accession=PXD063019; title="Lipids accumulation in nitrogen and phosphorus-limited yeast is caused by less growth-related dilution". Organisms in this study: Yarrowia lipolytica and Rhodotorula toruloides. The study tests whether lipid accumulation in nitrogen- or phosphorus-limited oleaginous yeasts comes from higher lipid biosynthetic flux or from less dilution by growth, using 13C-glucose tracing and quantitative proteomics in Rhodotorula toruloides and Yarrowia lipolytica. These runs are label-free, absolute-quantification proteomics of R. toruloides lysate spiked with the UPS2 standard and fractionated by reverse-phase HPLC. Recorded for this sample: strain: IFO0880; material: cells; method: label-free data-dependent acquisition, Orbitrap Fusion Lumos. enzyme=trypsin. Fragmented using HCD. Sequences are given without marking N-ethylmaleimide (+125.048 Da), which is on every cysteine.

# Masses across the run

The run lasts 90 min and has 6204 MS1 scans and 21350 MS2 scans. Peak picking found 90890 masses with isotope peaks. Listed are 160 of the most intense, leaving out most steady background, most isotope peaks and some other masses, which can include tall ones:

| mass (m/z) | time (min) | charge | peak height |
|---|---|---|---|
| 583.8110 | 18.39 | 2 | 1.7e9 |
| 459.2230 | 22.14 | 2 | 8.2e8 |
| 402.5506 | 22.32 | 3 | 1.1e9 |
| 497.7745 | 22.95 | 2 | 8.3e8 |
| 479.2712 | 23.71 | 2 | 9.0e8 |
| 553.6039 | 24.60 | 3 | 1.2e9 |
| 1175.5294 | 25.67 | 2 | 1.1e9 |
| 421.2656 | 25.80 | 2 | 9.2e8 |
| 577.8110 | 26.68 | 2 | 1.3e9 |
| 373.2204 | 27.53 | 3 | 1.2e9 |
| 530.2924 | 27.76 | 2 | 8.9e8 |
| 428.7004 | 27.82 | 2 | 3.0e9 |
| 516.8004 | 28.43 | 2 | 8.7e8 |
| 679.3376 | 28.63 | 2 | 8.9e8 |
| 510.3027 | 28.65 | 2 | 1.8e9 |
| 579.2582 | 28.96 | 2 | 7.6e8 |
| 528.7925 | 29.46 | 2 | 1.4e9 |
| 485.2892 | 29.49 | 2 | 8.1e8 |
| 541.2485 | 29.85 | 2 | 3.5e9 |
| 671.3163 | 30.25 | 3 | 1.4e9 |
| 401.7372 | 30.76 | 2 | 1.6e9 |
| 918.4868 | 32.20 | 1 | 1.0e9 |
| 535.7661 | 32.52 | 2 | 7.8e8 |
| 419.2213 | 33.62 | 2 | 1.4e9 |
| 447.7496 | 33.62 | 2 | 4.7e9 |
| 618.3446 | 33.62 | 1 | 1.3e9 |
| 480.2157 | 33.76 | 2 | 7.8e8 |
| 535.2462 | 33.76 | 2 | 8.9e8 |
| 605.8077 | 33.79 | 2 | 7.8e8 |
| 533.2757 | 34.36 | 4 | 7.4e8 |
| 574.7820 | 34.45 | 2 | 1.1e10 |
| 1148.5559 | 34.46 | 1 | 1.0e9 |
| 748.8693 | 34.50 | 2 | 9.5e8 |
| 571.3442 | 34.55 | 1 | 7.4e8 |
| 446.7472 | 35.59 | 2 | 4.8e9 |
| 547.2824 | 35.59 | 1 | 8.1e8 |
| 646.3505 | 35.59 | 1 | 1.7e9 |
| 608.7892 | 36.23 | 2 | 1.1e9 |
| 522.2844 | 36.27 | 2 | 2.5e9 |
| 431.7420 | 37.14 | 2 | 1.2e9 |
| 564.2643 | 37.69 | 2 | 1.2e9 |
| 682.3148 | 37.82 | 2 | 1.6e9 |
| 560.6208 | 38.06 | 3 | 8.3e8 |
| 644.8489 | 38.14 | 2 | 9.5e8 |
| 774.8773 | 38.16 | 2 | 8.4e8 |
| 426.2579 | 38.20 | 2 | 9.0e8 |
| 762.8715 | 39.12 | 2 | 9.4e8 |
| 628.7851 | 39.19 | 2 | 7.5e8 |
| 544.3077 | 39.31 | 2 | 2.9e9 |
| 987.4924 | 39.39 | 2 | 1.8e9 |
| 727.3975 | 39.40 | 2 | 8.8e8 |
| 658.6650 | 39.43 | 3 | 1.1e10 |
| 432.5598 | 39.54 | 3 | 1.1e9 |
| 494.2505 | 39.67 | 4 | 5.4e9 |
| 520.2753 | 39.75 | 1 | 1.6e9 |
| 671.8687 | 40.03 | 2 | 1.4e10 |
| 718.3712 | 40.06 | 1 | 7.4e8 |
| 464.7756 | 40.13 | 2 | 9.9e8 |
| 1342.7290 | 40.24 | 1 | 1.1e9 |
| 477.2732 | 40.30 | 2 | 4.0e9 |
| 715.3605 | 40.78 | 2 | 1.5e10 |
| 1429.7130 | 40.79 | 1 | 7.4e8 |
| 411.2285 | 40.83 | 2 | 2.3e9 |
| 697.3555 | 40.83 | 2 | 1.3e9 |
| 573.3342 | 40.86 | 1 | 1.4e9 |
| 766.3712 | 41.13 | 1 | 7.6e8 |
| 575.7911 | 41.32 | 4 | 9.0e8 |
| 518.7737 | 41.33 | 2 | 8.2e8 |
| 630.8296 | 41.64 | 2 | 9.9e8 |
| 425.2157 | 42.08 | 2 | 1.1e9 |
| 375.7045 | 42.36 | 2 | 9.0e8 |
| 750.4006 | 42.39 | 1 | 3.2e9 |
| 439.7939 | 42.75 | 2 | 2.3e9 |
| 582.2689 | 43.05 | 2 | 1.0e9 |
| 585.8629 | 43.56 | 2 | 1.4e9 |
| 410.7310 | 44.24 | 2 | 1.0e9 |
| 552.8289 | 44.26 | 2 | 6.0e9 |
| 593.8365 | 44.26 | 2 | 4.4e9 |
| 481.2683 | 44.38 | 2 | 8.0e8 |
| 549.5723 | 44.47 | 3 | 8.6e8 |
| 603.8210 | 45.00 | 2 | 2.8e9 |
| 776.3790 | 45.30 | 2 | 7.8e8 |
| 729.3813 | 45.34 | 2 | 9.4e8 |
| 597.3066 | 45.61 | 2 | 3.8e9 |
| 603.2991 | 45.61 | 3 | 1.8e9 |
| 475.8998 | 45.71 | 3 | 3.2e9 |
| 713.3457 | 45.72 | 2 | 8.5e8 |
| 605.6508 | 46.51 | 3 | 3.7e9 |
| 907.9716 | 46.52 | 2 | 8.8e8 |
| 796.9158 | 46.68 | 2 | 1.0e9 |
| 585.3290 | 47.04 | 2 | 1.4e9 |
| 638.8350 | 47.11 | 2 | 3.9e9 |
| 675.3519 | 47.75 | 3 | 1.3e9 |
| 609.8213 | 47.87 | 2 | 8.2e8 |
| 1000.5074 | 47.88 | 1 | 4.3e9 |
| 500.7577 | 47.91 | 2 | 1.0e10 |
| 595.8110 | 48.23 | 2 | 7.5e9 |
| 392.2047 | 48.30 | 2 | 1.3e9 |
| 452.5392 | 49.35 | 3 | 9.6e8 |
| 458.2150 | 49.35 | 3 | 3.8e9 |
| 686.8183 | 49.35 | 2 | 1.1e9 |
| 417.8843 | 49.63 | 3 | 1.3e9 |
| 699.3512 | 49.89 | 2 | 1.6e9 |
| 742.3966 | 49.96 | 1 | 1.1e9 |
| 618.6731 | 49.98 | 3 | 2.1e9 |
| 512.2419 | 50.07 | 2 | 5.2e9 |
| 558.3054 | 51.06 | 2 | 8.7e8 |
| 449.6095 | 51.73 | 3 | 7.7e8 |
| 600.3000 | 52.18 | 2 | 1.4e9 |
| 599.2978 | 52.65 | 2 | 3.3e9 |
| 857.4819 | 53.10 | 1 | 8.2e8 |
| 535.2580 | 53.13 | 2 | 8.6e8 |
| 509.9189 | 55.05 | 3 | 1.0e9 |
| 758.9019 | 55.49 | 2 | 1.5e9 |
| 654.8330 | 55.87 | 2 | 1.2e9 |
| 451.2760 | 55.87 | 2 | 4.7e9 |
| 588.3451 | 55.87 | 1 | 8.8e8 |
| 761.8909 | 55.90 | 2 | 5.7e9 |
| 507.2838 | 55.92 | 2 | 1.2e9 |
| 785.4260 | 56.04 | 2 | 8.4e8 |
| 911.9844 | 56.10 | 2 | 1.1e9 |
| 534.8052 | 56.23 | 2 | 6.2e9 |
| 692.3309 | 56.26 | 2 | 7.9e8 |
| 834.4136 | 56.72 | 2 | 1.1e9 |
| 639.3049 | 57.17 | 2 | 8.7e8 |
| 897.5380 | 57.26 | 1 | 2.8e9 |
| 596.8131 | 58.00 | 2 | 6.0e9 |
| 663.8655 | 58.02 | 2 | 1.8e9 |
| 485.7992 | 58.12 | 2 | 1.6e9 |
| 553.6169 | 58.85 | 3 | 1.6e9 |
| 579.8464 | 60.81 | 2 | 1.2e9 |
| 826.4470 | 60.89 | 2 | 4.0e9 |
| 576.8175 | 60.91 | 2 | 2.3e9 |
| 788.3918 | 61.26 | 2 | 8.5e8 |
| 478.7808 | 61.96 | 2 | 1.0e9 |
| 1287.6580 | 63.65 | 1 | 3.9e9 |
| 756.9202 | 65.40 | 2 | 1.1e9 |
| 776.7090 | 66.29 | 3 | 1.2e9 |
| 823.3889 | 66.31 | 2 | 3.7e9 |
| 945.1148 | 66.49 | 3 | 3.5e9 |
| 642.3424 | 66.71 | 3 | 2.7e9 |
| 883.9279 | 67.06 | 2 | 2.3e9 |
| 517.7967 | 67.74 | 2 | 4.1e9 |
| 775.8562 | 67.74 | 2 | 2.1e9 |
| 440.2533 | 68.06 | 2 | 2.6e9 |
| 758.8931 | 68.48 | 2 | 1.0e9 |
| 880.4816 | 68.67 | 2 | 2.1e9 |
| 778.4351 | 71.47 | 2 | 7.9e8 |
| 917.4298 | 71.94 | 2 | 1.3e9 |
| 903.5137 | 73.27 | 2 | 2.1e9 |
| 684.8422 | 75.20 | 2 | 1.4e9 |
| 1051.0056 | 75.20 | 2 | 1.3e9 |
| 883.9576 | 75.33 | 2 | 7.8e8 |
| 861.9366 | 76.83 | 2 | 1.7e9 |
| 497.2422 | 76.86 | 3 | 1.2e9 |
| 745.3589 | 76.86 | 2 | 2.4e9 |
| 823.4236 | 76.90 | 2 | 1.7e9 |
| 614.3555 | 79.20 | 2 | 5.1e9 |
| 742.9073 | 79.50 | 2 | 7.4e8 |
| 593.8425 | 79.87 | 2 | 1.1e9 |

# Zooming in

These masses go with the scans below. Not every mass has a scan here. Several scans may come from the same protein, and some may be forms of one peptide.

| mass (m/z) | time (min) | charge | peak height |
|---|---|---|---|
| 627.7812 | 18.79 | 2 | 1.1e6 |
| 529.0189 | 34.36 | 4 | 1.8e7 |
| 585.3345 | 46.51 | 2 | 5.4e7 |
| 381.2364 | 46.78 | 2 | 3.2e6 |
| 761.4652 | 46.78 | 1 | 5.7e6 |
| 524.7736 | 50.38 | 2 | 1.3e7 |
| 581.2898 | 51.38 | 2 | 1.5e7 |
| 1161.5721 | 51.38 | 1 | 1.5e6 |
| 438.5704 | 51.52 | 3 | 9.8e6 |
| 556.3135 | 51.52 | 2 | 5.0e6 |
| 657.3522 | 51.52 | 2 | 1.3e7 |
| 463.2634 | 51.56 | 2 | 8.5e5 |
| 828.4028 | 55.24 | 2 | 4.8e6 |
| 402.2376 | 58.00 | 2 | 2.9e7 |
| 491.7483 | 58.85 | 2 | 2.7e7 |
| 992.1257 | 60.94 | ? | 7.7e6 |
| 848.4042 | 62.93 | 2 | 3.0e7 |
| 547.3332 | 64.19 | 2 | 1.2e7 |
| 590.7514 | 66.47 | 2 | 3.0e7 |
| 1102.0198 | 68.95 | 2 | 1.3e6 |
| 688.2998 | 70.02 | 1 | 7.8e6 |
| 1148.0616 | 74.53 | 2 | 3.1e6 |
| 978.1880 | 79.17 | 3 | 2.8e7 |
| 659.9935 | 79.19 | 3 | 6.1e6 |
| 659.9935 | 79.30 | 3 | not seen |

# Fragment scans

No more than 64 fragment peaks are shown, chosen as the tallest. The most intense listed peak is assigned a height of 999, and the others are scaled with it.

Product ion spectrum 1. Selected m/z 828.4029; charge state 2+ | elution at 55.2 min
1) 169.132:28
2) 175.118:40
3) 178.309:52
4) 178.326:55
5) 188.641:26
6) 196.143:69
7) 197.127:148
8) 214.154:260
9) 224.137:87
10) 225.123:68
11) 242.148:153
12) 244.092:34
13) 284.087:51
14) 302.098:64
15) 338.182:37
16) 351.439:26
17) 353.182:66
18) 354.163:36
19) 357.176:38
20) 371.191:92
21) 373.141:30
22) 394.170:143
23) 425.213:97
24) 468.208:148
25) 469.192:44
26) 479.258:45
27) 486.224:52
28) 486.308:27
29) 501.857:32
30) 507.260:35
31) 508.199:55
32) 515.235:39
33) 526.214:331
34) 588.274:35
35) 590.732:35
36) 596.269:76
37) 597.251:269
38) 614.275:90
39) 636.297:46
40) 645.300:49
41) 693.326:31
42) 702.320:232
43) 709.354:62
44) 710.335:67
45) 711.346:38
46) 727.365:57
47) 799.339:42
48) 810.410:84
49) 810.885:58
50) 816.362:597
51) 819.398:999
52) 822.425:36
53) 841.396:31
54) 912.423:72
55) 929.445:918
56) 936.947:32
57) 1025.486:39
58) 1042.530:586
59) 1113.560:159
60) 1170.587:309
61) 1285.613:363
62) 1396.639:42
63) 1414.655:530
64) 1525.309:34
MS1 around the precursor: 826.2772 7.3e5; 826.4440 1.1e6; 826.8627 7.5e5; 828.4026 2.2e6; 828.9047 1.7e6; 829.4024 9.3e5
Candidates, best first: {"QLEN(+0.98)GAILNGGYSYR": "99%"}
Source protein: BY PROTMAP: gi|647399240|emb|CDR43805.1| RHTO0S08e06018g1_1 [Rhodosporidium toruloides] (FGENESH: predicted gene_5.502, A0A0K3CIN7)
Ions assigned: y1 175.118, a2 214.154, b2-18 224.137, b2-17 225.123, b2 242.148, internal N(+0.98)GA 244.092, internal EN(+0.98)G-18 284.087, internal EN(+0.98)G 302.098, y2 338.182, b3-18 353.182, b3-17 354.163, internal N(+0.98)GAI 357.176, b3 371.191, y3 425.213, b4-18 468.208, b4-17 469.192, b5-17 526.214, y4 588.274, b6-18 596.269, b6-17 597.251, b6 614.275, y5 645.300, y6 702.320, b7-18 709.354, b7-17 710.335, b7 727.365, y7-17 799.339, y7 816.362, precursor-18^2+ 819.398, b8-18 822.425, y8-17 912.423, y8 929.445, y9 1042.530, y10 1113.560, y11 1170.587, y12 1285.613, y13-18 1396.639, y13 1414.655

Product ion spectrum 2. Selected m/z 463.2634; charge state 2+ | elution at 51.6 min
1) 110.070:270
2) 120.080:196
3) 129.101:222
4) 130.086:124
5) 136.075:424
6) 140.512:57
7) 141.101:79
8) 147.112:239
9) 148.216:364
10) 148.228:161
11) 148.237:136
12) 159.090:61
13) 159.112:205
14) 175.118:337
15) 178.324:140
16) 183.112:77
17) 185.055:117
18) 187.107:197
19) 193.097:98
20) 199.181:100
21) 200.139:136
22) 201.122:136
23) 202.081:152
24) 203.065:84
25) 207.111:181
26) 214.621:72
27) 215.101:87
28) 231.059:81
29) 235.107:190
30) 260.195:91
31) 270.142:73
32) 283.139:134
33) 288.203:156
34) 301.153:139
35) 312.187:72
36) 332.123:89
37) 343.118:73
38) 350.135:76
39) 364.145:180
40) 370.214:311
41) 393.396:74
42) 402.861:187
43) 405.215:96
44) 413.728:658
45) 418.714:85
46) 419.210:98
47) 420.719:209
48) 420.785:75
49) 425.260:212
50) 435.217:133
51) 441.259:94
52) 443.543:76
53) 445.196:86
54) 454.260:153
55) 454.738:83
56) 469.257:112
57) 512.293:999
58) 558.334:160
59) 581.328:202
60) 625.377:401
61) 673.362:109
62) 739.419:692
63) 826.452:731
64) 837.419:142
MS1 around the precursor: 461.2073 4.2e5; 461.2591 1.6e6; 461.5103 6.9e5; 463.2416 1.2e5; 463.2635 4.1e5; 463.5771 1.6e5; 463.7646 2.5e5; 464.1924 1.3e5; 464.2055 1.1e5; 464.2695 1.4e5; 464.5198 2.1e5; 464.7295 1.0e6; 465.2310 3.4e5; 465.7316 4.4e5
Candidates, best first: {"VSNLSHLR": "99%"}
Source protein: Cohesin complex subunit SCC1 (Rt10032_c01g0581, A0A511KAV2)
Ions assigned: immonium H 110.070, a2 159.112, y1 175.118, internal LS-18 183.112, b2 187.107, internal LS 201.122, internal SN 202.081, b3-18 283.139, y2 288.203, b3 301.153, y6^2+ 370.214, y7-17^2+ 405.215, y7^2+ 413.728, y3 425.260, precursor-18^2+ 454.260, y4 512.293, y5 625.377, y6 739.419, y7 826.452

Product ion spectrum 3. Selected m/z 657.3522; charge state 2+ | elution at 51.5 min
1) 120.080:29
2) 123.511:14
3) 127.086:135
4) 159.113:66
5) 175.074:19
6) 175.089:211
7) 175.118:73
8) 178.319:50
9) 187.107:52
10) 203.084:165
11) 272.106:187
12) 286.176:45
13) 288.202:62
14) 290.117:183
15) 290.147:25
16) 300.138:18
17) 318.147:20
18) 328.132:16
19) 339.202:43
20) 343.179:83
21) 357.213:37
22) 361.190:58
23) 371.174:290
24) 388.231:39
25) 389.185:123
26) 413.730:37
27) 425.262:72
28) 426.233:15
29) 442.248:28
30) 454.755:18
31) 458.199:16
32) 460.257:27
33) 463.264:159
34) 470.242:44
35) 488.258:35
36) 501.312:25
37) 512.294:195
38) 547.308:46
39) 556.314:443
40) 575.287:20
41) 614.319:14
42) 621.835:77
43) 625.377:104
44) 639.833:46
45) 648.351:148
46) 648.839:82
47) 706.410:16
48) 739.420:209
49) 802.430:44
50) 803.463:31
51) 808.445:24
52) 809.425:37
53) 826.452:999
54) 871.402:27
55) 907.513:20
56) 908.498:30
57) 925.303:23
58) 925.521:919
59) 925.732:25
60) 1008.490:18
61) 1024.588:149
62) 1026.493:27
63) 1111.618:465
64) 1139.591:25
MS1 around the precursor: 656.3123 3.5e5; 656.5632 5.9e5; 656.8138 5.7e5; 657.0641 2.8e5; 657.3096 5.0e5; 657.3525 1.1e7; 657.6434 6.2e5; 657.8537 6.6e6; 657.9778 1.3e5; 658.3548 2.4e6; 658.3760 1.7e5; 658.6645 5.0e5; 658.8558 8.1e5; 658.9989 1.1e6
Relative to scan 2, the neutral mass is about 388.18 Da heavier. Recurring here: scan 2's y1, y2, y3, y4, y5, y6, y7 and y7^2+. Moved by the same mass: scan 2's b2 to 575.287 (b6 here).
Candidates, best first: {"AMSVVSNLSHLR": "99%"}
Source protein: Cohesin complex subunit SCC1 (Rt10032_c01g0581, A0A511KAV2)
Ions assigned: internal SV-28 159.113, a2 175.089, y1 175.118, internal SV 187.107, b2 203.084, b3-18 272.106, internal SVV 286.176, y2 288.202, b3 290.117, internal MSV-18 300.138, internal MSV 318.147, a4 361.190, b4-18 371.174, b4 389.185, y7^2+ 413.730, y3 425.262, y8-17^2+ 454.755, a5 460.257, y8^2+ 463.264, b5-18 470.242, b5 488.258, y4 512.294, y10-18^2+ 547.308, y10^2+ 556.314, b6 575.287, y11^2+ 621.835, y5 625.377, precursor-18^2+ 648.351, precursor-17^2+ 648.839, y6 739.420, y7-18 808.445, y7-17 809.425, y7 826.452, y8-18 907.513, y8-17 908.498, y8 925.521, b10-18 1008.490, y9 1024.588, b10 1026.493, y10 1111.618, b11 1139.591

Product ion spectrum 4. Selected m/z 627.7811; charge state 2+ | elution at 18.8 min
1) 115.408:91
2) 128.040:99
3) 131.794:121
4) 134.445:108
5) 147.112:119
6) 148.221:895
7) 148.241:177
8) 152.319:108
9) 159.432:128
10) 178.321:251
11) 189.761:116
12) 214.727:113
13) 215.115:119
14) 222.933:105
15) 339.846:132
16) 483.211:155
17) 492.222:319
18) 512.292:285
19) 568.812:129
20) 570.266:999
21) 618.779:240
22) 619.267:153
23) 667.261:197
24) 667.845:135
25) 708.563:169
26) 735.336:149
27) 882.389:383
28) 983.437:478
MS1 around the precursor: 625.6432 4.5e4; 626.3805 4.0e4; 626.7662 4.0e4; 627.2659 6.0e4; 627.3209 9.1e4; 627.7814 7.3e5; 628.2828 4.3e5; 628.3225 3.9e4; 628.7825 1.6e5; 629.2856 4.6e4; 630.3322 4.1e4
Candidates, best first: no reliable match

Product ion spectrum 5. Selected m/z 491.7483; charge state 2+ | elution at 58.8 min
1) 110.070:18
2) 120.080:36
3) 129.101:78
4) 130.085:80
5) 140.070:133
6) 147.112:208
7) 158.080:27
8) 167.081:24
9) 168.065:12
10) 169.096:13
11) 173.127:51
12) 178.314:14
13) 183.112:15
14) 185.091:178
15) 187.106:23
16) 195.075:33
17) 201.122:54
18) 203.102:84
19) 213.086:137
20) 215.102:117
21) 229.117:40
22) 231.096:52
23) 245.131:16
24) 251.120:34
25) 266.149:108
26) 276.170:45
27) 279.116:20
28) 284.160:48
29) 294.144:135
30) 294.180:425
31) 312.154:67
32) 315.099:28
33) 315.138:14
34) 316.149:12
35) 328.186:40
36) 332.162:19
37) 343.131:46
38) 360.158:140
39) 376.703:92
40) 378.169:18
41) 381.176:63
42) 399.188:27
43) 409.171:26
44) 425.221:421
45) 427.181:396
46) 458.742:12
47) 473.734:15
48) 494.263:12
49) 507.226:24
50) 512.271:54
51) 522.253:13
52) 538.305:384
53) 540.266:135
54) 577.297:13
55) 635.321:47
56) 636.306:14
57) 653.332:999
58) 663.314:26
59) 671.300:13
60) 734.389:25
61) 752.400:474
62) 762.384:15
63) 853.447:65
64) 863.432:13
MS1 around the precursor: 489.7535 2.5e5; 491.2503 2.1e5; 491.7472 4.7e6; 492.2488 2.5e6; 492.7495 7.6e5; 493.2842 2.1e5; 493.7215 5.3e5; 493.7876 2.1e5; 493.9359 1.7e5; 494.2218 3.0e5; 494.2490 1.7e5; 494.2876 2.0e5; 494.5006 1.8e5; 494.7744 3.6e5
Candidates, best first: {"ETVDLMFK": "99%"}
Source protein: BY PROTMAP: gi|342319849|gb|EGU11794.1| MPU1p [Rhodotorula glutinis ATCC 204091] (FGENESH: predicted gene_3.217, A0A0K3CBJ3)
Ions assigned: immonium F 120.080, y1-18 129.101, y1-17 130.085, y1 147.112, internal TV-28 173.127, internal TV-18 183.112, internal VD-28 187.106, internal TV 201.122, a2 203.102, b2-18 213.086, internal VD 215.102, internal DL 229.117, b2 231.096, internal LM 245.131, internal MF-28 251.120, y2-18 276.170, internal MF 279.116, y2 294.180, b3-18 312.154, internal TVD 316.149, internal VDL 328.186, internal DLM 360.158, y6^2+ 376.703, y3 425.221, b4-18 427.181, internal DLMF 507.226, y4 538.305, b5-18 540.266, y5-18 635.321, y5-17 636.306, y5 653.332, b6-18 671.300, y6-18 734.389, y6 752.400, y7 853.447

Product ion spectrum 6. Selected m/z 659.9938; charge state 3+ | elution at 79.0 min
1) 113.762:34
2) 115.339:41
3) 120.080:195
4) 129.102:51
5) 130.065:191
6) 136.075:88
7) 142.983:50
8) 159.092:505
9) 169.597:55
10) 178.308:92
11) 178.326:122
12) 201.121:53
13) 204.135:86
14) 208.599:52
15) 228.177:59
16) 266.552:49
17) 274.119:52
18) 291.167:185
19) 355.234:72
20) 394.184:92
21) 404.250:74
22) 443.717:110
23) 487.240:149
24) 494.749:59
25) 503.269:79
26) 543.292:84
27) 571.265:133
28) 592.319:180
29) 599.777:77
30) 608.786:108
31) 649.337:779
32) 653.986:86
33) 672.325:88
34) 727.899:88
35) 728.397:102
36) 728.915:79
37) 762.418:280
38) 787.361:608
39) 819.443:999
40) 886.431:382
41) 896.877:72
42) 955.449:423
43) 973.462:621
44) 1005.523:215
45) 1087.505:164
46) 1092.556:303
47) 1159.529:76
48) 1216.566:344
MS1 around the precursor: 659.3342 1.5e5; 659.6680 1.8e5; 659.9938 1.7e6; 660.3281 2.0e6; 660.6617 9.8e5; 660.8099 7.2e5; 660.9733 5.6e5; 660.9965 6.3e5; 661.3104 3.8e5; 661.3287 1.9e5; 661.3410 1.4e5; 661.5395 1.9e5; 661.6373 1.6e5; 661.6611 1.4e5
Candidates, best first: {"RGESLEDVSWGLGGMLSGK": "99%"}
Source protein: BY PROTMAP: gi|342319849|gb|EGU11794.1| MPU1p [Rhodotorula glutinis ATCC 204091] (FGENESH: predicted gene_3.217, A0A0K3CBJ3)
Ions assigned: y1-18 129.102, immonium W 159.092, y2 204.135, internal SW 274.119, y3 291.167, b7^2+ 394.184, y4 404.250, b8^2+ 443.717, b9^2+ 487.240, y10-17^2+ 494.749, y10^2+ 503.269, b5 543.292, b10-18^2+ 571.265, y6 592.319, b11-18^2+ 599.777, b11^2+ 608.786, y7 649.337, y8 762.418, b7 787.361, y9 819.443, b8 886.431, b9-18 955.449, b9 973.462, y10 1005.523, y11 1092.556, b11 1216.566

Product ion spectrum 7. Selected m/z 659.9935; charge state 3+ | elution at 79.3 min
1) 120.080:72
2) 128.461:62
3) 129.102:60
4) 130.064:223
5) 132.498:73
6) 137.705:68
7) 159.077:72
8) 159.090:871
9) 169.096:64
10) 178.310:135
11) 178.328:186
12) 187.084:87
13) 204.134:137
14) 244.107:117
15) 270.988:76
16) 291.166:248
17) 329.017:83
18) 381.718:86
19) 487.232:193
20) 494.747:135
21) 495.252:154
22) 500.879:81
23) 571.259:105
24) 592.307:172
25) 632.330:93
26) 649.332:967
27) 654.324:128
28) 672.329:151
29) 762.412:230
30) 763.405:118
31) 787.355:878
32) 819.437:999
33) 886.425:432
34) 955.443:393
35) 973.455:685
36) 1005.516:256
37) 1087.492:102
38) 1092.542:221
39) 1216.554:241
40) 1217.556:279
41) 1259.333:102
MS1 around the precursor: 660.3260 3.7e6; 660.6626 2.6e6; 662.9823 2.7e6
The same precursor as scan 6 and at about the same time. Recurring here: that scan's y2, y3, y6, y7, y8, y9, y10 and y11.
Candidates, best first: {"RGESLEDVSWGLGGMLSGK": "99%"}
Source protein: BY PROTMAP: gi|342319849|gb|EGU11794.1| MPU1p [Rhodotorula glutinis ATCC 204091] (FGENESH: predicted gene_3.217, A0A0K3CBJ3)
Ions assigned: y1-18 129.102, immonium W 159.090, y2 204.134, internal WG 244.107, y3 291.166, b9^2+ 487.232, y10-17^2+ 494.747, y10-17^2+ isotope 495.252, y6 592.307, y7 649.332, b6 672.329, y8 762.412, b7 787.355, y9 819.437, b8 886.425, b9-18 955.443, b9 973.455, y10 1005.516, y11 1092.542, b11 1216.554, b11 isotope 1217.556

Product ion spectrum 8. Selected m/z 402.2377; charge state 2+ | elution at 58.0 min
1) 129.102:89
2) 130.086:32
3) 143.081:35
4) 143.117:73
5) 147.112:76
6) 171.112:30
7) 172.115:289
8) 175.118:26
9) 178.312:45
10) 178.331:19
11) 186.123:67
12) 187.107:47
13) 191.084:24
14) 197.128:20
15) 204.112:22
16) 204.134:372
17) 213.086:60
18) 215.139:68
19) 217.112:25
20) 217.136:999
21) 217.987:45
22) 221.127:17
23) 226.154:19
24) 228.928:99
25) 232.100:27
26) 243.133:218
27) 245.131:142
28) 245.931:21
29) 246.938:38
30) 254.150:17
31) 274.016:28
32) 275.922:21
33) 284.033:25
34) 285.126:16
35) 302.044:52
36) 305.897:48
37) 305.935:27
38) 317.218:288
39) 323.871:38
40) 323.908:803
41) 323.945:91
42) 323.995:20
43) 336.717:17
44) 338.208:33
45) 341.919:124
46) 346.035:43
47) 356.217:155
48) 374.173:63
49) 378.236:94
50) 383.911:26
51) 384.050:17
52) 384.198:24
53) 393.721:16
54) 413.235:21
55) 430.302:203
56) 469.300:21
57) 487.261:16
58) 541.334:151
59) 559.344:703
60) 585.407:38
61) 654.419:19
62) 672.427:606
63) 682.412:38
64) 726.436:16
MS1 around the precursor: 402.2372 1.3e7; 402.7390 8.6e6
Candidates, best first: {"MLELLGK": "99%"}
Source protein: BY PROTMAP: gi|342319919|gb|EGU11864.1| Pre-mRNA-processing ATP-dependent RNA helicase PRP5 [Rhodotorula glutinis ATCC 204091] (FGENESH: predicted gene_2.226, A0A0K3CDE0)
Ions assigned: y1-18 129.102, y1-17 130.086, internal LG-28 143.117, y1 147.112, internal LG 171.112, y2-18 186.123, y2-17 187.107, y2 204.134, internal LE-28 215.139, a2 217.136, internal LE 243.133, b2 245.131, y3 317.218, y6^2+ 336.717, internal LEL-18 338.208, internal LEL 356.217, b3 374.173, precursor-17^2+ 393.721, internal ELLG 413.235, y4 430.302, internal LELL 469.300, b4 487.261, y5-18 541.334, y5 559.344, y6-18 654.419, y6 672.427

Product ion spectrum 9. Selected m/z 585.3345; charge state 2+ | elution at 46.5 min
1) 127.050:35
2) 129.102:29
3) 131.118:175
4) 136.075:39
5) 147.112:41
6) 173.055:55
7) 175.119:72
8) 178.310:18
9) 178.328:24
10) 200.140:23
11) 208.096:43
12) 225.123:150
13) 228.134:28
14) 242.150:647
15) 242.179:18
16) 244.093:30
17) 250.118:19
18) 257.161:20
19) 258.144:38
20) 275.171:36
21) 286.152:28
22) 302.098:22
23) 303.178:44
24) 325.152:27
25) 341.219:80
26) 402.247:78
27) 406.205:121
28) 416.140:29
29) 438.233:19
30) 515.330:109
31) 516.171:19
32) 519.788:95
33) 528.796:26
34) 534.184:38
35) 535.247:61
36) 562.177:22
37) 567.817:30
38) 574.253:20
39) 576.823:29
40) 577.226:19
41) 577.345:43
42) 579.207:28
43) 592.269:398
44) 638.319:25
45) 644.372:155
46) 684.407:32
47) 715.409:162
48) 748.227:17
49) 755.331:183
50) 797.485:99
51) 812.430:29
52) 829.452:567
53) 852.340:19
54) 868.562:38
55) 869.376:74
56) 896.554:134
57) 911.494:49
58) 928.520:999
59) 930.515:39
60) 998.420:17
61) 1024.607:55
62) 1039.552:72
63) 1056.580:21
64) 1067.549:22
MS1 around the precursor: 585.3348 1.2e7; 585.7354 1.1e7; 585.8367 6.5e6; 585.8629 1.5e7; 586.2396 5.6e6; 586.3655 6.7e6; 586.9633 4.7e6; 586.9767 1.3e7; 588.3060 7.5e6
Candidates, best first: {"LQVNAELVQR": "99%"}
Source protein: carnosine N-methyltransferase (FGENESH: predicted gene_12.199, A0A0K3CMH4)
Ions assigned: y1 175.119, internal QV-28 200.140, b2-17 225.123, internal QV 228.134, b2 242.150, y2-17 286.152, y2 303.178, b3 341.219, y3 402.247, b4-17 438.233, y4 515.330, y9-18^2+ 519.788, y9^2+ 528.796, precursor-17^2+ 576.823, b6-17 638.319, y5 644.372, y6 715.409, y7-17 812.430, y7 829.452, y8-17 911.494, y8 928.520, y9-17 1039.552, y9 1056.580

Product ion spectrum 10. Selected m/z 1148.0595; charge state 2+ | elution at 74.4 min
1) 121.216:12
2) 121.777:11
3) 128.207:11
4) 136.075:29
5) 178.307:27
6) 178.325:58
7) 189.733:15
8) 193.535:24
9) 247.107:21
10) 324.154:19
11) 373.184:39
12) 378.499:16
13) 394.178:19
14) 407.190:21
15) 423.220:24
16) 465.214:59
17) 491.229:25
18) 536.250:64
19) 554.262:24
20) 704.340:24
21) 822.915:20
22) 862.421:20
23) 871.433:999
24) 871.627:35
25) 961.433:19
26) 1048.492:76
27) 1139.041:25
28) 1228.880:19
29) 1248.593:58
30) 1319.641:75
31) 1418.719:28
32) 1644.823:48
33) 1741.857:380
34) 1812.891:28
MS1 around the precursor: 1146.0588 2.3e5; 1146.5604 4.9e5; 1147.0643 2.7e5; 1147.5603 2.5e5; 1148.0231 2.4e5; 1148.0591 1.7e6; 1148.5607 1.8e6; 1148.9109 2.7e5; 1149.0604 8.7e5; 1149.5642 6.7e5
Candidates, best first: {"AFYTAPPEVASLSQEETDALR": "90%"}
Source protein: BY PROTMAP: gi|342319919|gb|EGU11864.1| Pre-mRNA-processing ATP-dependent RNA helicase PRP5 [Rhodotorula glutinis ATCC 204091] (FGENESH: predicted gene_2.226, A0A0K3CDE0)
Ions assigned: immonium Y 136.075, internal PPE 324.154, b4-18 465.214, b5-18 536.250, b5 554.262, y15^2+ 822.915, y16-18^2+ 862.421, y16^2+ 871.433, y9 1048.492, precursor-18^2+ 1139.041, y11 1248.593, y12 1319.641, y13 1418.719, y15 1644.823, y16 1741.857, y17 1812.891

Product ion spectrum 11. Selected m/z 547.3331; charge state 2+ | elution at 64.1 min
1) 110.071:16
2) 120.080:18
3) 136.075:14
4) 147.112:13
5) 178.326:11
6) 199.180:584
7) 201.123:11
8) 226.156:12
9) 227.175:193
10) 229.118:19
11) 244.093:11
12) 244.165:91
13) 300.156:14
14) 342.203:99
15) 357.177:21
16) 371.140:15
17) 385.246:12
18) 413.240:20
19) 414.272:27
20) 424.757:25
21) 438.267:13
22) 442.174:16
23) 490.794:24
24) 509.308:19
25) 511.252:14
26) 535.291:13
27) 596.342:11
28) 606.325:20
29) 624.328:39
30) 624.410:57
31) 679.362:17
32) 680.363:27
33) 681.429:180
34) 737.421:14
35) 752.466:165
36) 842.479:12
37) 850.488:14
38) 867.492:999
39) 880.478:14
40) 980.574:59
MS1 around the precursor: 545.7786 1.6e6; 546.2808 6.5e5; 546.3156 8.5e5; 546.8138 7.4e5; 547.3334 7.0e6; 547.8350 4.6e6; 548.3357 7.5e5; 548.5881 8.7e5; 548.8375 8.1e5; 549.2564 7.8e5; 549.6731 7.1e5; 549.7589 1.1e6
Candidates, best first: {"LIDAGPLGLPK": "99%"}
Source protein: T-cell immunomodulatory protein TIP C2 domain-containing protein (FGENESH: predicted gene_7.96, A0A0K3CH51)
Ions assigned: y1 147.112, a2 199.180, internal ID-28 201.123, y2-18 226.156, b2 227.175, internal ID 229.118, internal DAG 244.093, y2 244.165, internal IDA 300.156, b3 342.203, internal IDAG 357.177, a4 385.246, b4 413.240, y4 414.272, y10^2+ 490.794, y6 624.410, y7 681.429, b8 737.421, y8 752.466, y9 867.492, y10 980.574

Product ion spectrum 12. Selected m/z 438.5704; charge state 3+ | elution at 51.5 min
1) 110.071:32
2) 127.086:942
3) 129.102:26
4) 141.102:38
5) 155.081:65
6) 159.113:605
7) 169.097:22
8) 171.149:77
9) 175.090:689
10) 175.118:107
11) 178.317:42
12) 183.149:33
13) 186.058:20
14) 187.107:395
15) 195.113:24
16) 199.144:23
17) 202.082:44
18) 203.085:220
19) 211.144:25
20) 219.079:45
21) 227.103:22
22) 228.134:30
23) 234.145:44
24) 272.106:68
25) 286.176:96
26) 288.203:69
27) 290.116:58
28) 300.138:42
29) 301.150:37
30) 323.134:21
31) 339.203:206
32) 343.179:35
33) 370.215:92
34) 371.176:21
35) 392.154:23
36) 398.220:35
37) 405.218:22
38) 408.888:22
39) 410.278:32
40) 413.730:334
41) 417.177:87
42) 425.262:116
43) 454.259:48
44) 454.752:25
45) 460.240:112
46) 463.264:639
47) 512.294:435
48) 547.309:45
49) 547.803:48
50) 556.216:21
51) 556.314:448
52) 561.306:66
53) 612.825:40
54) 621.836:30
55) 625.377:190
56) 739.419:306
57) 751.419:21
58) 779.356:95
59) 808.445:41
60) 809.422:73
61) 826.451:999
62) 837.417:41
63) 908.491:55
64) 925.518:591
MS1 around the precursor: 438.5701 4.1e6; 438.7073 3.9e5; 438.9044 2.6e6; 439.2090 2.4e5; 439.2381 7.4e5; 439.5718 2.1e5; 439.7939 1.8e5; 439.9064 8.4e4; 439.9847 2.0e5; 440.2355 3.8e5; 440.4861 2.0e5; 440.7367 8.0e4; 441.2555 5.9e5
Same neutral mass as scan 3, in a different charge state and at about the same time. The peaks in common include that scan's y5, y6, y7, y7^2+, y8, y8^2+, y10^2+ and y11^2+.
Candidates, best first: {"AMSVVSNLSHLR": "99%"}
Source protein: Cohesin complex subunit SCC1 (Rt10032_c01g0581, A0A511KAV2)
Ions assigned: immonium H 110.071, internal SV-28 159.113, internal SV-18 169.097, internal VV-28 171.149, a2 175.090, y1 175.118, internal SV 187.107, internal VV 199.144, internal SN 202.082, b2 203.085, internal MS 219.079, internal NL 228.134, b3-18 272.106, internal SVV 286.176, y2 288.203, b3 290.116, internal VSN 301.150, y6^2+ 370.215, b4-18 371.176, y7-17^2+ 405.218, y7^2+ 413.730, y3 425.262, y8-18^2+ 454.259, y8-17^2+ 454.752, y8^2+ 463.264, y4 512.294, y10-18^2+ 547.309, y10-17^2+ 547.803, y10^2+ 556.314, y11-18^2+ 612.825, y11^2+ 621.836, y5 625.377, y6 739.419, y7-18 808.445, y7-17 809.422, y7 826.451, y8-17 908.491, y8 925.518

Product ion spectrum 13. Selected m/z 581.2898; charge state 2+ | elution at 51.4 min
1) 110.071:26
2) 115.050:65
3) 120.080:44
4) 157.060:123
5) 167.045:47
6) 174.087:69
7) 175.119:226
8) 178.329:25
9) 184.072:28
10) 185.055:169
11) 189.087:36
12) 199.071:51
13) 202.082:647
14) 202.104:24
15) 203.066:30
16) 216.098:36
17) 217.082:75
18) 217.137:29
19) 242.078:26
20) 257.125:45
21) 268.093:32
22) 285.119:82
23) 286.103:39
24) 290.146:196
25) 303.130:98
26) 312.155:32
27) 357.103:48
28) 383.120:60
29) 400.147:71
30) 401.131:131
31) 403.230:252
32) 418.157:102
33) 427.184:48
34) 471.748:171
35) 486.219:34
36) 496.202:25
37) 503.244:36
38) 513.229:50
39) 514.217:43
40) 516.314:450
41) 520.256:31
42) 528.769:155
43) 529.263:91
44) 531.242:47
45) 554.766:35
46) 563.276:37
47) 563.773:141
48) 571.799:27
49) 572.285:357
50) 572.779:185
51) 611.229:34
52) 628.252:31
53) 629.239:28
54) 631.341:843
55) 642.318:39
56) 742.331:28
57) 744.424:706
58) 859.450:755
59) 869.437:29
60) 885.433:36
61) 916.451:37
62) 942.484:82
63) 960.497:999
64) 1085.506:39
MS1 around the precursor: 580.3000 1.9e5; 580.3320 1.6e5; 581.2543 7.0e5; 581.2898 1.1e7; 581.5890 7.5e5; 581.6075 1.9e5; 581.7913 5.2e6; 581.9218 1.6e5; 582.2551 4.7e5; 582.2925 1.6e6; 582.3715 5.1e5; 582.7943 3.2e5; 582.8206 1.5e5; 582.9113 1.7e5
Candidates, best first: {"SNTDLDLIDR": "99%"}
Source protein: Protein-S-isoprenylcysteine O-methyltransferase (FGENESH: predicted gene_2.309, A0A0K3C6K4)
Ions assigned: a2 174.087, y1 175.119, b2-18 184.072, b2-17 185.055, internal TD-28 189.087, internal TD-18 199.071, b2 202.082, internal NT 216.098, internal TD 217.082, b3-18 285.119, b3-17 286.103, y2 290.146, b3 303.130, b4-18 400.147, b4-17 401.131, y3 403.230, b4 418.157, y8-18^2+ 471.748, a5 503.244, b5-18 513.229, b5-17 514.217, y4 516.314, y9-18^2+ 528.769, y9-17^2+ 529.263, b5 531.242, precursor-18^2+ 572.285, precursor-17^2+ 572.779, b6-18 628.252, b6-17 629.239, y5 631.341, b7-17 742.331, y6 744.424, y7 859.450, y8-18 942.484, y8 960.497

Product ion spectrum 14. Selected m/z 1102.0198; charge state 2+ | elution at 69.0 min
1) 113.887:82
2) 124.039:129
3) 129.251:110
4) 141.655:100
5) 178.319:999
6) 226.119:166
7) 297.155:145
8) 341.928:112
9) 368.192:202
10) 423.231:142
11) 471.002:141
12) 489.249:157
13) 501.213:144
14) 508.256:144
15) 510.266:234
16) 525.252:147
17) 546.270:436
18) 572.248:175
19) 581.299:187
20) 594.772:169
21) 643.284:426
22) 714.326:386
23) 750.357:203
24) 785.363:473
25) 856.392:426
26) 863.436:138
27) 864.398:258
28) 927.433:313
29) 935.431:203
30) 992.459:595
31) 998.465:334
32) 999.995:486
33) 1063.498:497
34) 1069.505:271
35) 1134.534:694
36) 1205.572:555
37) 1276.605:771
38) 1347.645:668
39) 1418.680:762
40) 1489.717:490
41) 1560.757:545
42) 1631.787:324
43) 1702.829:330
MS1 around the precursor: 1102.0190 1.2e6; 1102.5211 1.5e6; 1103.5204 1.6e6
Candidates, best first: {"GM(+15.99)PGAAAAAAAAAAAAGANGFGPGMGK": "99%"}
Source protein: BY PROTMAP: gi|647399240|emb|CDR43805.1| RHTO0S08e06018g1_1 [Rhodosporidium toruloides] (FGENESH: predicted gene_5.502, A0A0K3CIN7)
Ions assigned: internal PGA 226.119, internal PGAA 297.155, internal PGAAA 368.192, y5 489.249, b6 501.213, y6 546.270, b7 572.248, y14-17^2+ 594.772, b8 643.284, b9 714.326, y8 750.357, b10 785.363, b11 856.392, b12-64 863.436, y9 864.398, b12 927.433, y10 935.431, y11 992.459, b13 998.465, y25^2+ 999.995, y12 1063.498, b14 1069.505, y13 1134.534, y14 1205.572, y15 1276.605, y16 1347.645, y17 1418.680, y18 1489.717, y19 1560.757, y20 1631.787, y21 1702.829

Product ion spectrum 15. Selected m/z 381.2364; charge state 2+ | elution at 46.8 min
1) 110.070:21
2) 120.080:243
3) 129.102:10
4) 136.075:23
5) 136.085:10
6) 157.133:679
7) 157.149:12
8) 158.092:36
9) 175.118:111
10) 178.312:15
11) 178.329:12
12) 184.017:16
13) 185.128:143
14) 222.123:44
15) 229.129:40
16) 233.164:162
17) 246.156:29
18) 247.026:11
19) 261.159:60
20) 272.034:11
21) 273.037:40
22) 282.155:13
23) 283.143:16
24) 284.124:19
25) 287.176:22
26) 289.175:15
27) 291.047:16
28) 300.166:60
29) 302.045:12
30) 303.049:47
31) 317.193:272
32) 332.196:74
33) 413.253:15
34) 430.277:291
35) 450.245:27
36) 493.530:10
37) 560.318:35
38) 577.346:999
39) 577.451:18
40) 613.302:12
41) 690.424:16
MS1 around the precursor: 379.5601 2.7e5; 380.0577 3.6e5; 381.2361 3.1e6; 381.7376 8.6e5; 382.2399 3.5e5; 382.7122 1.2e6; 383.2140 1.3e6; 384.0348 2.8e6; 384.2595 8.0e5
Candidates, best first: {"AIFLAAR": "99%"}
Source protein: BY PROTMAP: gi|342319849|gb|EGU11794.1| MPU1p [Rhodotorula glutinis ATCC 204091] (FGENESH: predicted gene_3.217, A0A0K3CBJ3)
Ions assigned: immonium F 120.080, a2 157.133, y1-17 158.092, y1 175.118, b2 185.128, y2-17 229.129, internal IF-28 233.164, y2 246.156, internal IF 261.159, y5^2+ 289.175, y3-17 300.166, y3 317.193, b3 332.196, y4-17 413.253, y4 430.277, y5-17 560.318, y5 577.346, y6 690.424

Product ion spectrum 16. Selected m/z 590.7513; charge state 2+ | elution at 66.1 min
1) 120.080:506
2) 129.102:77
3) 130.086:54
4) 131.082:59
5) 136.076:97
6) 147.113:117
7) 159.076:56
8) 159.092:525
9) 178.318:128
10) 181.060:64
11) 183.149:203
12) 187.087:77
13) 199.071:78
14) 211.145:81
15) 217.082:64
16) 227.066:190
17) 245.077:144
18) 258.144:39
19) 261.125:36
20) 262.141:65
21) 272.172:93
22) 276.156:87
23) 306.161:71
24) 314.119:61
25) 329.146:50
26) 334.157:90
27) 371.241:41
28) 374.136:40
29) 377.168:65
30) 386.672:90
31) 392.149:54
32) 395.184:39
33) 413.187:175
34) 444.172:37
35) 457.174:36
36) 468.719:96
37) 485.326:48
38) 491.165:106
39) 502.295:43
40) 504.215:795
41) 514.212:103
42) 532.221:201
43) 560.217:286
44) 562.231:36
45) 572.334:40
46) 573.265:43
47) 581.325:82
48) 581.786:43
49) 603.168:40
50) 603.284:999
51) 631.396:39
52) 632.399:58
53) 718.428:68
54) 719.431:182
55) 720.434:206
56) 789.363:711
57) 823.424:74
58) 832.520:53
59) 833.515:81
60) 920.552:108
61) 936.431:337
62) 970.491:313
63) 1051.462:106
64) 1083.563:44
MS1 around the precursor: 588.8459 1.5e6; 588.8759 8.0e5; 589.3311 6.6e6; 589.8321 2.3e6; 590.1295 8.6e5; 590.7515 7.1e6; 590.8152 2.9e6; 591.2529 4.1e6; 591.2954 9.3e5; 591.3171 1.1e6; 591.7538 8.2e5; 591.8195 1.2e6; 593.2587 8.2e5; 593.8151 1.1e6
Candidates, best first: {"EDFWVCEK": "99%"}
Source protein: mRNA guanylyltransferase (AAT19DRAFT_9049, A0A2T0AIY6)
Ions assigned: immonium F 120.080, y1-18 129.102, y1-17 130.086, y1 147.113, immonium W 159.092, a2 217.082, b2-18 227.066, b2 245.077, y2-18 258.144, y2 276.156, internal FW-28 306.161, internal FW 334.157, b3-18 374.136, y5-17^2+ 386.672, b3 392.149, y5^2+ 395.184, internal VCE 457.174, y6^2+ 468.719, y3 504.215, internal WVC 514.212, b4-18 560.217, y4 603.284, y5 789.363, y6 936.431, y7 1051.462

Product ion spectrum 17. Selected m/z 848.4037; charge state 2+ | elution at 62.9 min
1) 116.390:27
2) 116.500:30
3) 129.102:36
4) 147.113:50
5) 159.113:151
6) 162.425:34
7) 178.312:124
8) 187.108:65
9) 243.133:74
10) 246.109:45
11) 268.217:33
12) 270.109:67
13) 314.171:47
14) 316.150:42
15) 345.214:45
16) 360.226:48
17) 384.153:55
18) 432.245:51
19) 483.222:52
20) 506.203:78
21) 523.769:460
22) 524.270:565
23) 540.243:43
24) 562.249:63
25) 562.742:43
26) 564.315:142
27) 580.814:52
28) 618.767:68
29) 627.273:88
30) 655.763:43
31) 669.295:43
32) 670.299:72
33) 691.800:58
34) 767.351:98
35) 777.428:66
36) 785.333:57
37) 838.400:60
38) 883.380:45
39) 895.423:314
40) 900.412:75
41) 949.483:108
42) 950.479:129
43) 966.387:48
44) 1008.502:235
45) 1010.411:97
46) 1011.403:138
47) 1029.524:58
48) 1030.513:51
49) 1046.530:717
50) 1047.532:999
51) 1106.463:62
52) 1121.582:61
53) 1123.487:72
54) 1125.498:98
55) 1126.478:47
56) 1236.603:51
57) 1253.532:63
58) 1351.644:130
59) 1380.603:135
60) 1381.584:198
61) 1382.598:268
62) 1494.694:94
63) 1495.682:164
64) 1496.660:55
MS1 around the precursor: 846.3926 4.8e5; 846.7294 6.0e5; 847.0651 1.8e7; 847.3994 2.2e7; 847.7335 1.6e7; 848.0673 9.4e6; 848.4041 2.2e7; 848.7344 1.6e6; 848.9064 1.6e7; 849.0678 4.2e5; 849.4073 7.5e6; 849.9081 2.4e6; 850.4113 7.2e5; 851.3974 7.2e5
Candidates, best first: {"SGTVDDILGAYGDSPTK": "99%"}
Source protein: Protein-S-isoprenylcysteine O-methyltransferase (FGENESH: predicted gene_2.309, A0A0K3C6K4)
Ions assigned: y1-18 129.102, y1 147.113, b3 246.109, y3 345.214, y4 432.245, b7-18 670.299, y7 767.351, y8 838.400, y9 895.423, y10 1008.502, y11 1121.582, y12 1236.603, y13 1351.644

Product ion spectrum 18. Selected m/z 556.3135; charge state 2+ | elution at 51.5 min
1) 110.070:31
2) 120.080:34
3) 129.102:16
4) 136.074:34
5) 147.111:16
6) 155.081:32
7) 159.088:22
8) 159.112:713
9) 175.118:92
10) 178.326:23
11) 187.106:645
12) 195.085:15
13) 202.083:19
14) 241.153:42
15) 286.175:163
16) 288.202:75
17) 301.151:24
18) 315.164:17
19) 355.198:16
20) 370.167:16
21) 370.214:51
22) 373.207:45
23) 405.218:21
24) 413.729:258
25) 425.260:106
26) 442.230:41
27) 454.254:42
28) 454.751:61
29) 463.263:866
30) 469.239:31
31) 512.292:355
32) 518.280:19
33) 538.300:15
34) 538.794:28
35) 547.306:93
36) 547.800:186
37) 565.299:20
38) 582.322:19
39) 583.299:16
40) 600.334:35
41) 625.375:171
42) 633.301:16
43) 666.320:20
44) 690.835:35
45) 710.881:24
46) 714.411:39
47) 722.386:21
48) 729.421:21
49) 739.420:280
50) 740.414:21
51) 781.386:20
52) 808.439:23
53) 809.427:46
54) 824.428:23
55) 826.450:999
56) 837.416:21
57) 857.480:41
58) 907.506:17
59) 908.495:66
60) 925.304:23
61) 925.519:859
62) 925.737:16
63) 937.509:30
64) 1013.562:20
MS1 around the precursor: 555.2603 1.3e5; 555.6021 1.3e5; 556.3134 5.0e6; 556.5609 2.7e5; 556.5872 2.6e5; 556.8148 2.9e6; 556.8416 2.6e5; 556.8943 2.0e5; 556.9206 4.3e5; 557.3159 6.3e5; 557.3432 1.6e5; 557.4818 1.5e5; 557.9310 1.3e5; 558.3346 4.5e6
Against scan 2, this peptide measures about 186.10 Da heavier. Recurring here: that scan's y2, y3, y4, y5, y6, y6^2+, y7 and y7^2+. Moved by the same mass: that scan's b2 to 373.207 (b4 here).
Candidates, best first: {"SVVSNLSHLR": "99%"}
Source protein: Cohesin complex subunit SCC1 (Rt10032_c01g0581, A0A511KAV2)
Ions assigned: immonium H 110.070, a2 159.112, y1 175.118, b2 187.106, internal SN 202.083, b3 286.175, y2 288.202, internal VSN 301.151, internal SNL 315.164, b4-18 355.198, y6^2+ 370.214, b4 373.207, y7-17^2+ 405.218, y7^2+ 413.729, y3 425.260, y8-18^2+ 454.254, y8-17^2+ 454.751, y8^2+ 463.263, b5-18 469.239, y4 512.292, precursor-18^2+ 547.306, precursor-17^2+ 547.800, b6-18 582.322, b6 600.334, y5 625.375, y6-17 722.386, y6 739.420, y7-18 808.439, y7-17 809.427, b8 824.428, y7 826.450, y8-18 907.506, y8-17 908.495, y8 925.519, b9 937.509

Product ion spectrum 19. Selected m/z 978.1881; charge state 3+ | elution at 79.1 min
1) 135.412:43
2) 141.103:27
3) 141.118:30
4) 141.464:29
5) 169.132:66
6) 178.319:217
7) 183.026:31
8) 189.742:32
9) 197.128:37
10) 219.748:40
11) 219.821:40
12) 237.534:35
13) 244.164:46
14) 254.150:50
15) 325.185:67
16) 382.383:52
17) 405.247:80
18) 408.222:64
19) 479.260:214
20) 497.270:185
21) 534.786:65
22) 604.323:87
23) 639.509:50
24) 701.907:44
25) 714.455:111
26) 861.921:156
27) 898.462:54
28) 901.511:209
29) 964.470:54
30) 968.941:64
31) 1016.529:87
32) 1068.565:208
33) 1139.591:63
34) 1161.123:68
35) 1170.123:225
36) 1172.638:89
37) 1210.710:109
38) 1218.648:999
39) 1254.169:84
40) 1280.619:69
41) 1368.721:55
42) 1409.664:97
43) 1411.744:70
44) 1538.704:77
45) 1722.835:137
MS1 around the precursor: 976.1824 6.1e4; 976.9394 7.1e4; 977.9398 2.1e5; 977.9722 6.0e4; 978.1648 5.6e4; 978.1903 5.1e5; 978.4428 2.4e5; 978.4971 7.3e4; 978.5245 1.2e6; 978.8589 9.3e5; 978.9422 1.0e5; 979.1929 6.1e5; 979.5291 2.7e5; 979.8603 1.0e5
Candidates, best first: {"PVGATAPPPIPVIPADWNAPDVSPSNKPK": "90%"}
Source protein: Protein-S-isoprenylcysteine O-methyltransferase (FGENESH: predicted gene_2.309, A0A0K3C6K4)
Ions assigned: a2 169.132, b2 197.128, y2 244.164, b3 254.150, b4 325.185, internal PPPI 405.247, b5-18 408.222, b6-18 479.260, b6 497.270, y10^2+ 534.786, y16^2+ 861.921, b10 901.511, y19^2+ 1016.529, y10 1068.565, y11 1139.591, y22-18^2+ 1161.123, y22^2+ 1170.123, b13 1210.710, y23^2+ 1218.648, y24^2+ 1254.169, y27^2+ 1368.721, y16 1722.835

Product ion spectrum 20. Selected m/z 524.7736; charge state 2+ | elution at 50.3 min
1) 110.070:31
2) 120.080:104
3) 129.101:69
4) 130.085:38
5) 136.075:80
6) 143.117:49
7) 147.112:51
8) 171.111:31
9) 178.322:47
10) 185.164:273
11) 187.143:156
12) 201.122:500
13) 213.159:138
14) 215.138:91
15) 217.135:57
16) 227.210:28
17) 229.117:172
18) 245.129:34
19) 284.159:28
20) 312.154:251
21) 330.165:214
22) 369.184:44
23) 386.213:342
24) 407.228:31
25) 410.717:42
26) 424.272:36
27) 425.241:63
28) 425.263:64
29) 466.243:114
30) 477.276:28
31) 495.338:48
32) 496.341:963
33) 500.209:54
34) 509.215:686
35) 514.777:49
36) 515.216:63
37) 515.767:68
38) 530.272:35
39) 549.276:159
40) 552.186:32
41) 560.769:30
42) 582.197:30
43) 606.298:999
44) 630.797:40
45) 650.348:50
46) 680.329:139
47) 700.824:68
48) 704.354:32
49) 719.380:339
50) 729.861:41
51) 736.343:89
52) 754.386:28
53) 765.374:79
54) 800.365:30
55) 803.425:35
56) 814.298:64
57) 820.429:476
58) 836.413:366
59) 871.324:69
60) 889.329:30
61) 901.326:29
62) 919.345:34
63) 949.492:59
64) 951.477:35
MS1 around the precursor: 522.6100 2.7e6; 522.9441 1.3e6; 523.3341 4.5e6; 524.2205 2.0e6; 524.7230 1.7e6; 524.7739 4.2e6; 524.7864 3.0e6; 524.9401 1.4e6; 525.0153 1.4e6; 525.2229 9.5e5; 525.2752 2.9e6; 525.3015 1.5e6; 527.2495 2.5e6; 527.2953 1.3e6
Candidates, best first: {"DITLGYPGGR": "99%"}
Source protein: Protein-S-isoprenylcysteine O-methyltransferase (FGENESH: predicted gene_2.309, A0A0K3C6K4)
Ions assigned: immonium Y 136.075, internal LG-28 143.117, internal LG 171.111, internal IT-28 187.143, a2 201.122, internal IT 215.138, b2 229.117, b3-18 312.154, b3 330.165, y4-17 369.184, y4 386.213, y8^2+ 410.717, b4-18 425.241, precursor-18^2+ 515.767, y5 549.276, y6 606.298, y7 719.380, y8 820.429

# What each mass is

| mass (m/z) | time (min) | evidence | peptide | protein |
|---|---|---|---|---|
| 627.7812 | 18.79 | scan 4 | unknown | - |
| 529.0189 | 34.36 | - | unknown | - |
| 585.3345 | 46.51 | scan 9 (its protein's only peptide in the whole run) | LQVNAELVQR | carnosine N-methyltransferase (A0A0K3CMH4) (rests on one peptide) |
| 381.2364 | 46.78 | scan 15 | AIFLAAR | BY PROTMAP: gi|342319849|gb|EGU11794.1| MPU1p [Rhodotorula glutinis ATCC 204091] (A0A0K3CBJ3) |
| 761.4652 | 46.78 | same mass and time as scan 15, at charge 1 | AIFLAAR | BY PROTMAP: gi|342319849|gb|EGU11794.1| MPU1p [Rhodotorula glutinis ATCC 204091] (A0A0K3CBJ3) |
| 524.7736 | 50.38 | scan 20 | DITLGYPGGR | Protein-S-isoprenylcysteine O-methyltransferase (A0A0K3C6K4) |
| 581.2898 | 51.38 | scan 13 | SNTDLDLIDR | Protein-S-isoprenylcysteine O-methyltransferase (A0A0K3C6K4) |
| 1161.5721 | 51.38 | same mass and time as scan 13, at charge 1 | SNTDLDLIDR | Protein-S-isoprenylcysteine O-methyltransferase (A0A0K3C6K4) |
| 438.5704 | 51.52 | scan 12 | AMSVVSNLSHLR | Cohesin complex subunit SCC1 (A0A511KAV2) |
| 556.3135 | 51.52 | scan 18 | SVVSNLSHLR | Cohesin complex subunit SCC1 (A0A511KAV2) |
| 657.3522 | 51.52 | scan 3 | AMSVVSNLSHLR | Cohesin complex subunit SCC1 (A0A511KAV2) |
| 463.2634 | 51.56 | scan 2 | VSNLSHLR | Cohesin complex subunit SCC1 (A0A511KAV2) |
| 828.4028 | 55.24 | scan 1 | QLEN(+0.98)GAILNGGYSYR | BY PROTMAP: gi|647399240|emb|CDR43805.1| RHTO0S08e06018g1_1 [Rhodosporidium toruloides] (A0A0K3CIN7) |
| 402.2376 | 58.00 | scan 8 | MLELLGK | BY PROTMAP: gi|342319919|gb|EGU11864.1| Pre-mRNA-processing ATP-dependent RNA helicase PRP5 [Rhodotorula glutinis ATCC 204091] (A0A0K3CDE0) |
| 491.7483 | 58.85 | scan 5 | ETVDLMFK | BY PROTMAP: gi|342319849|gb|EGU11794.1| MPU1p [Rhodotorula glutinis ATCC 204091] (A0A0K3CBJ3) |
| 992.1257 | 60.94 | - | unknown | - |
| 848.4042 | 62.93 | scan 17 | SGTVDDILGAYGDSPTK | Protein-S-isoprenylcysteine O-methyltransferase (A0A0K3C6K4) |
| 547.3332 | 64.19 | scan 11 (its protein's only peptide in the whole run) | LIDAGPLGLPK | T-cell immunomodulatory protein TIP C2 domain-containing protein (A0A0K3CH51) (rests on one peptide) |
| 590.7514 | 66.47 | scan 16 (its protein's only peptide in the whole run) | EDFWVCEK | mRNA guanylyltransferase (A0A2T0AIY6) (rests on one peptide) |
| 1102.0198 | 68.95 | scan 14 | GM(+15.99)PGAAAAAAAAAAAAGANGFGPGMGK | BY PROTMAP: gi|647399240|emb|CDR43805.1| RHTO0S08e06018g1_1 [Rhodosporidium toruloides] (A0A0K3CIN7) |
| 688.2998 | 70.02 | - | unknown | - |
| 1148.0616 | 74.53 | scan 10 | AFYTAPPEVASLSQEETDALR | BY PROTMAP: gi|342319919|gb|EGU11864.1| Pre-mRNA-processing ATP-dependent RNA helicase PRP5 [Rhodotorula glutinis ATCC 204091] (A0A0K3CDE0) |
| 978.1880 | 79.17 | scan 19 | PVGATAPPPIPVIPADWNAPDVSPSNKPK | Protein-S-isoprenylcysteine O-methyltransferase (A0A0K3C6K4) |
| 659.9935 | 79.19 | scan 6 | RGESLEDVSWGLGGMLSGK | BY PROTMAP: gi|342319849|gb|EGU11794.1| MPU1p [Rhodotorula glutinis ATCC 204091] (A0A0K3CBJ3) |
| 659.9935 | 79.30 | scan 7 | RGESLEDVSWGLGGMLSGK | BY PROTMAP: gi|342319849|gb|EGU11794.1| MPU1p [Rhodotorula glutinis ATCC 204091] (A0A0K3CBJ3) |

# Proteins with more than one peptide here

- Scans 1 and 14: 2 peptides of BY PROTMAP: gi|647399240|emb|CDR43805.1| RHTO0S08e06018g1_1 [Rhodosporidium toruloides] (FGENESH: predicted gene_5.502, A0A0K3CIN7). These scans cover residues 402-428 and 509-523 of its 867 residues.
- Scans 2, 3, 12 and 18: 3 peptides of Cohesin complex subunit SCC1 (Rt10032_c01g0581, A0A511KAV2). These scans cover residues 457-468 of its 699 residues.
- Scans 5, 6, 7 and 15: 3 peptides of BY PROTMAP: gi|342319849|gb|EGU11794.1| MPU1p [Rhodotorula glutinis ATCC 204091] (FGENESH: predicted gene_3.217, A0A0K3CBJ3). These scans cover residues 419-425, 692-699 and 726-744 of its 854 residues.
- Scans 8 and 10: 2 peptides of BY PROTMAP: gi|342319919|gb|EGU11864.1| Pre-mRNA-processing ATP-dependent RNA helicase PRP5 [Rhodotorula glutinis ATCC 204091] (FGENESH: predicted gene_2.226, A0A0K3CDE0). These scans cover residues 536-556 and 811-817 of its 1534 residues.
- Scans 13, 17, 19 and 20: 4 peptides of Protein-S-isoprenylcysteine O-methyltransferase (FGENESH: predicted gene_2.309, A0A0K3C6K4). These scans cover residues 287-303, 373-382, 466-475 and 553-581 of its 1433 residues.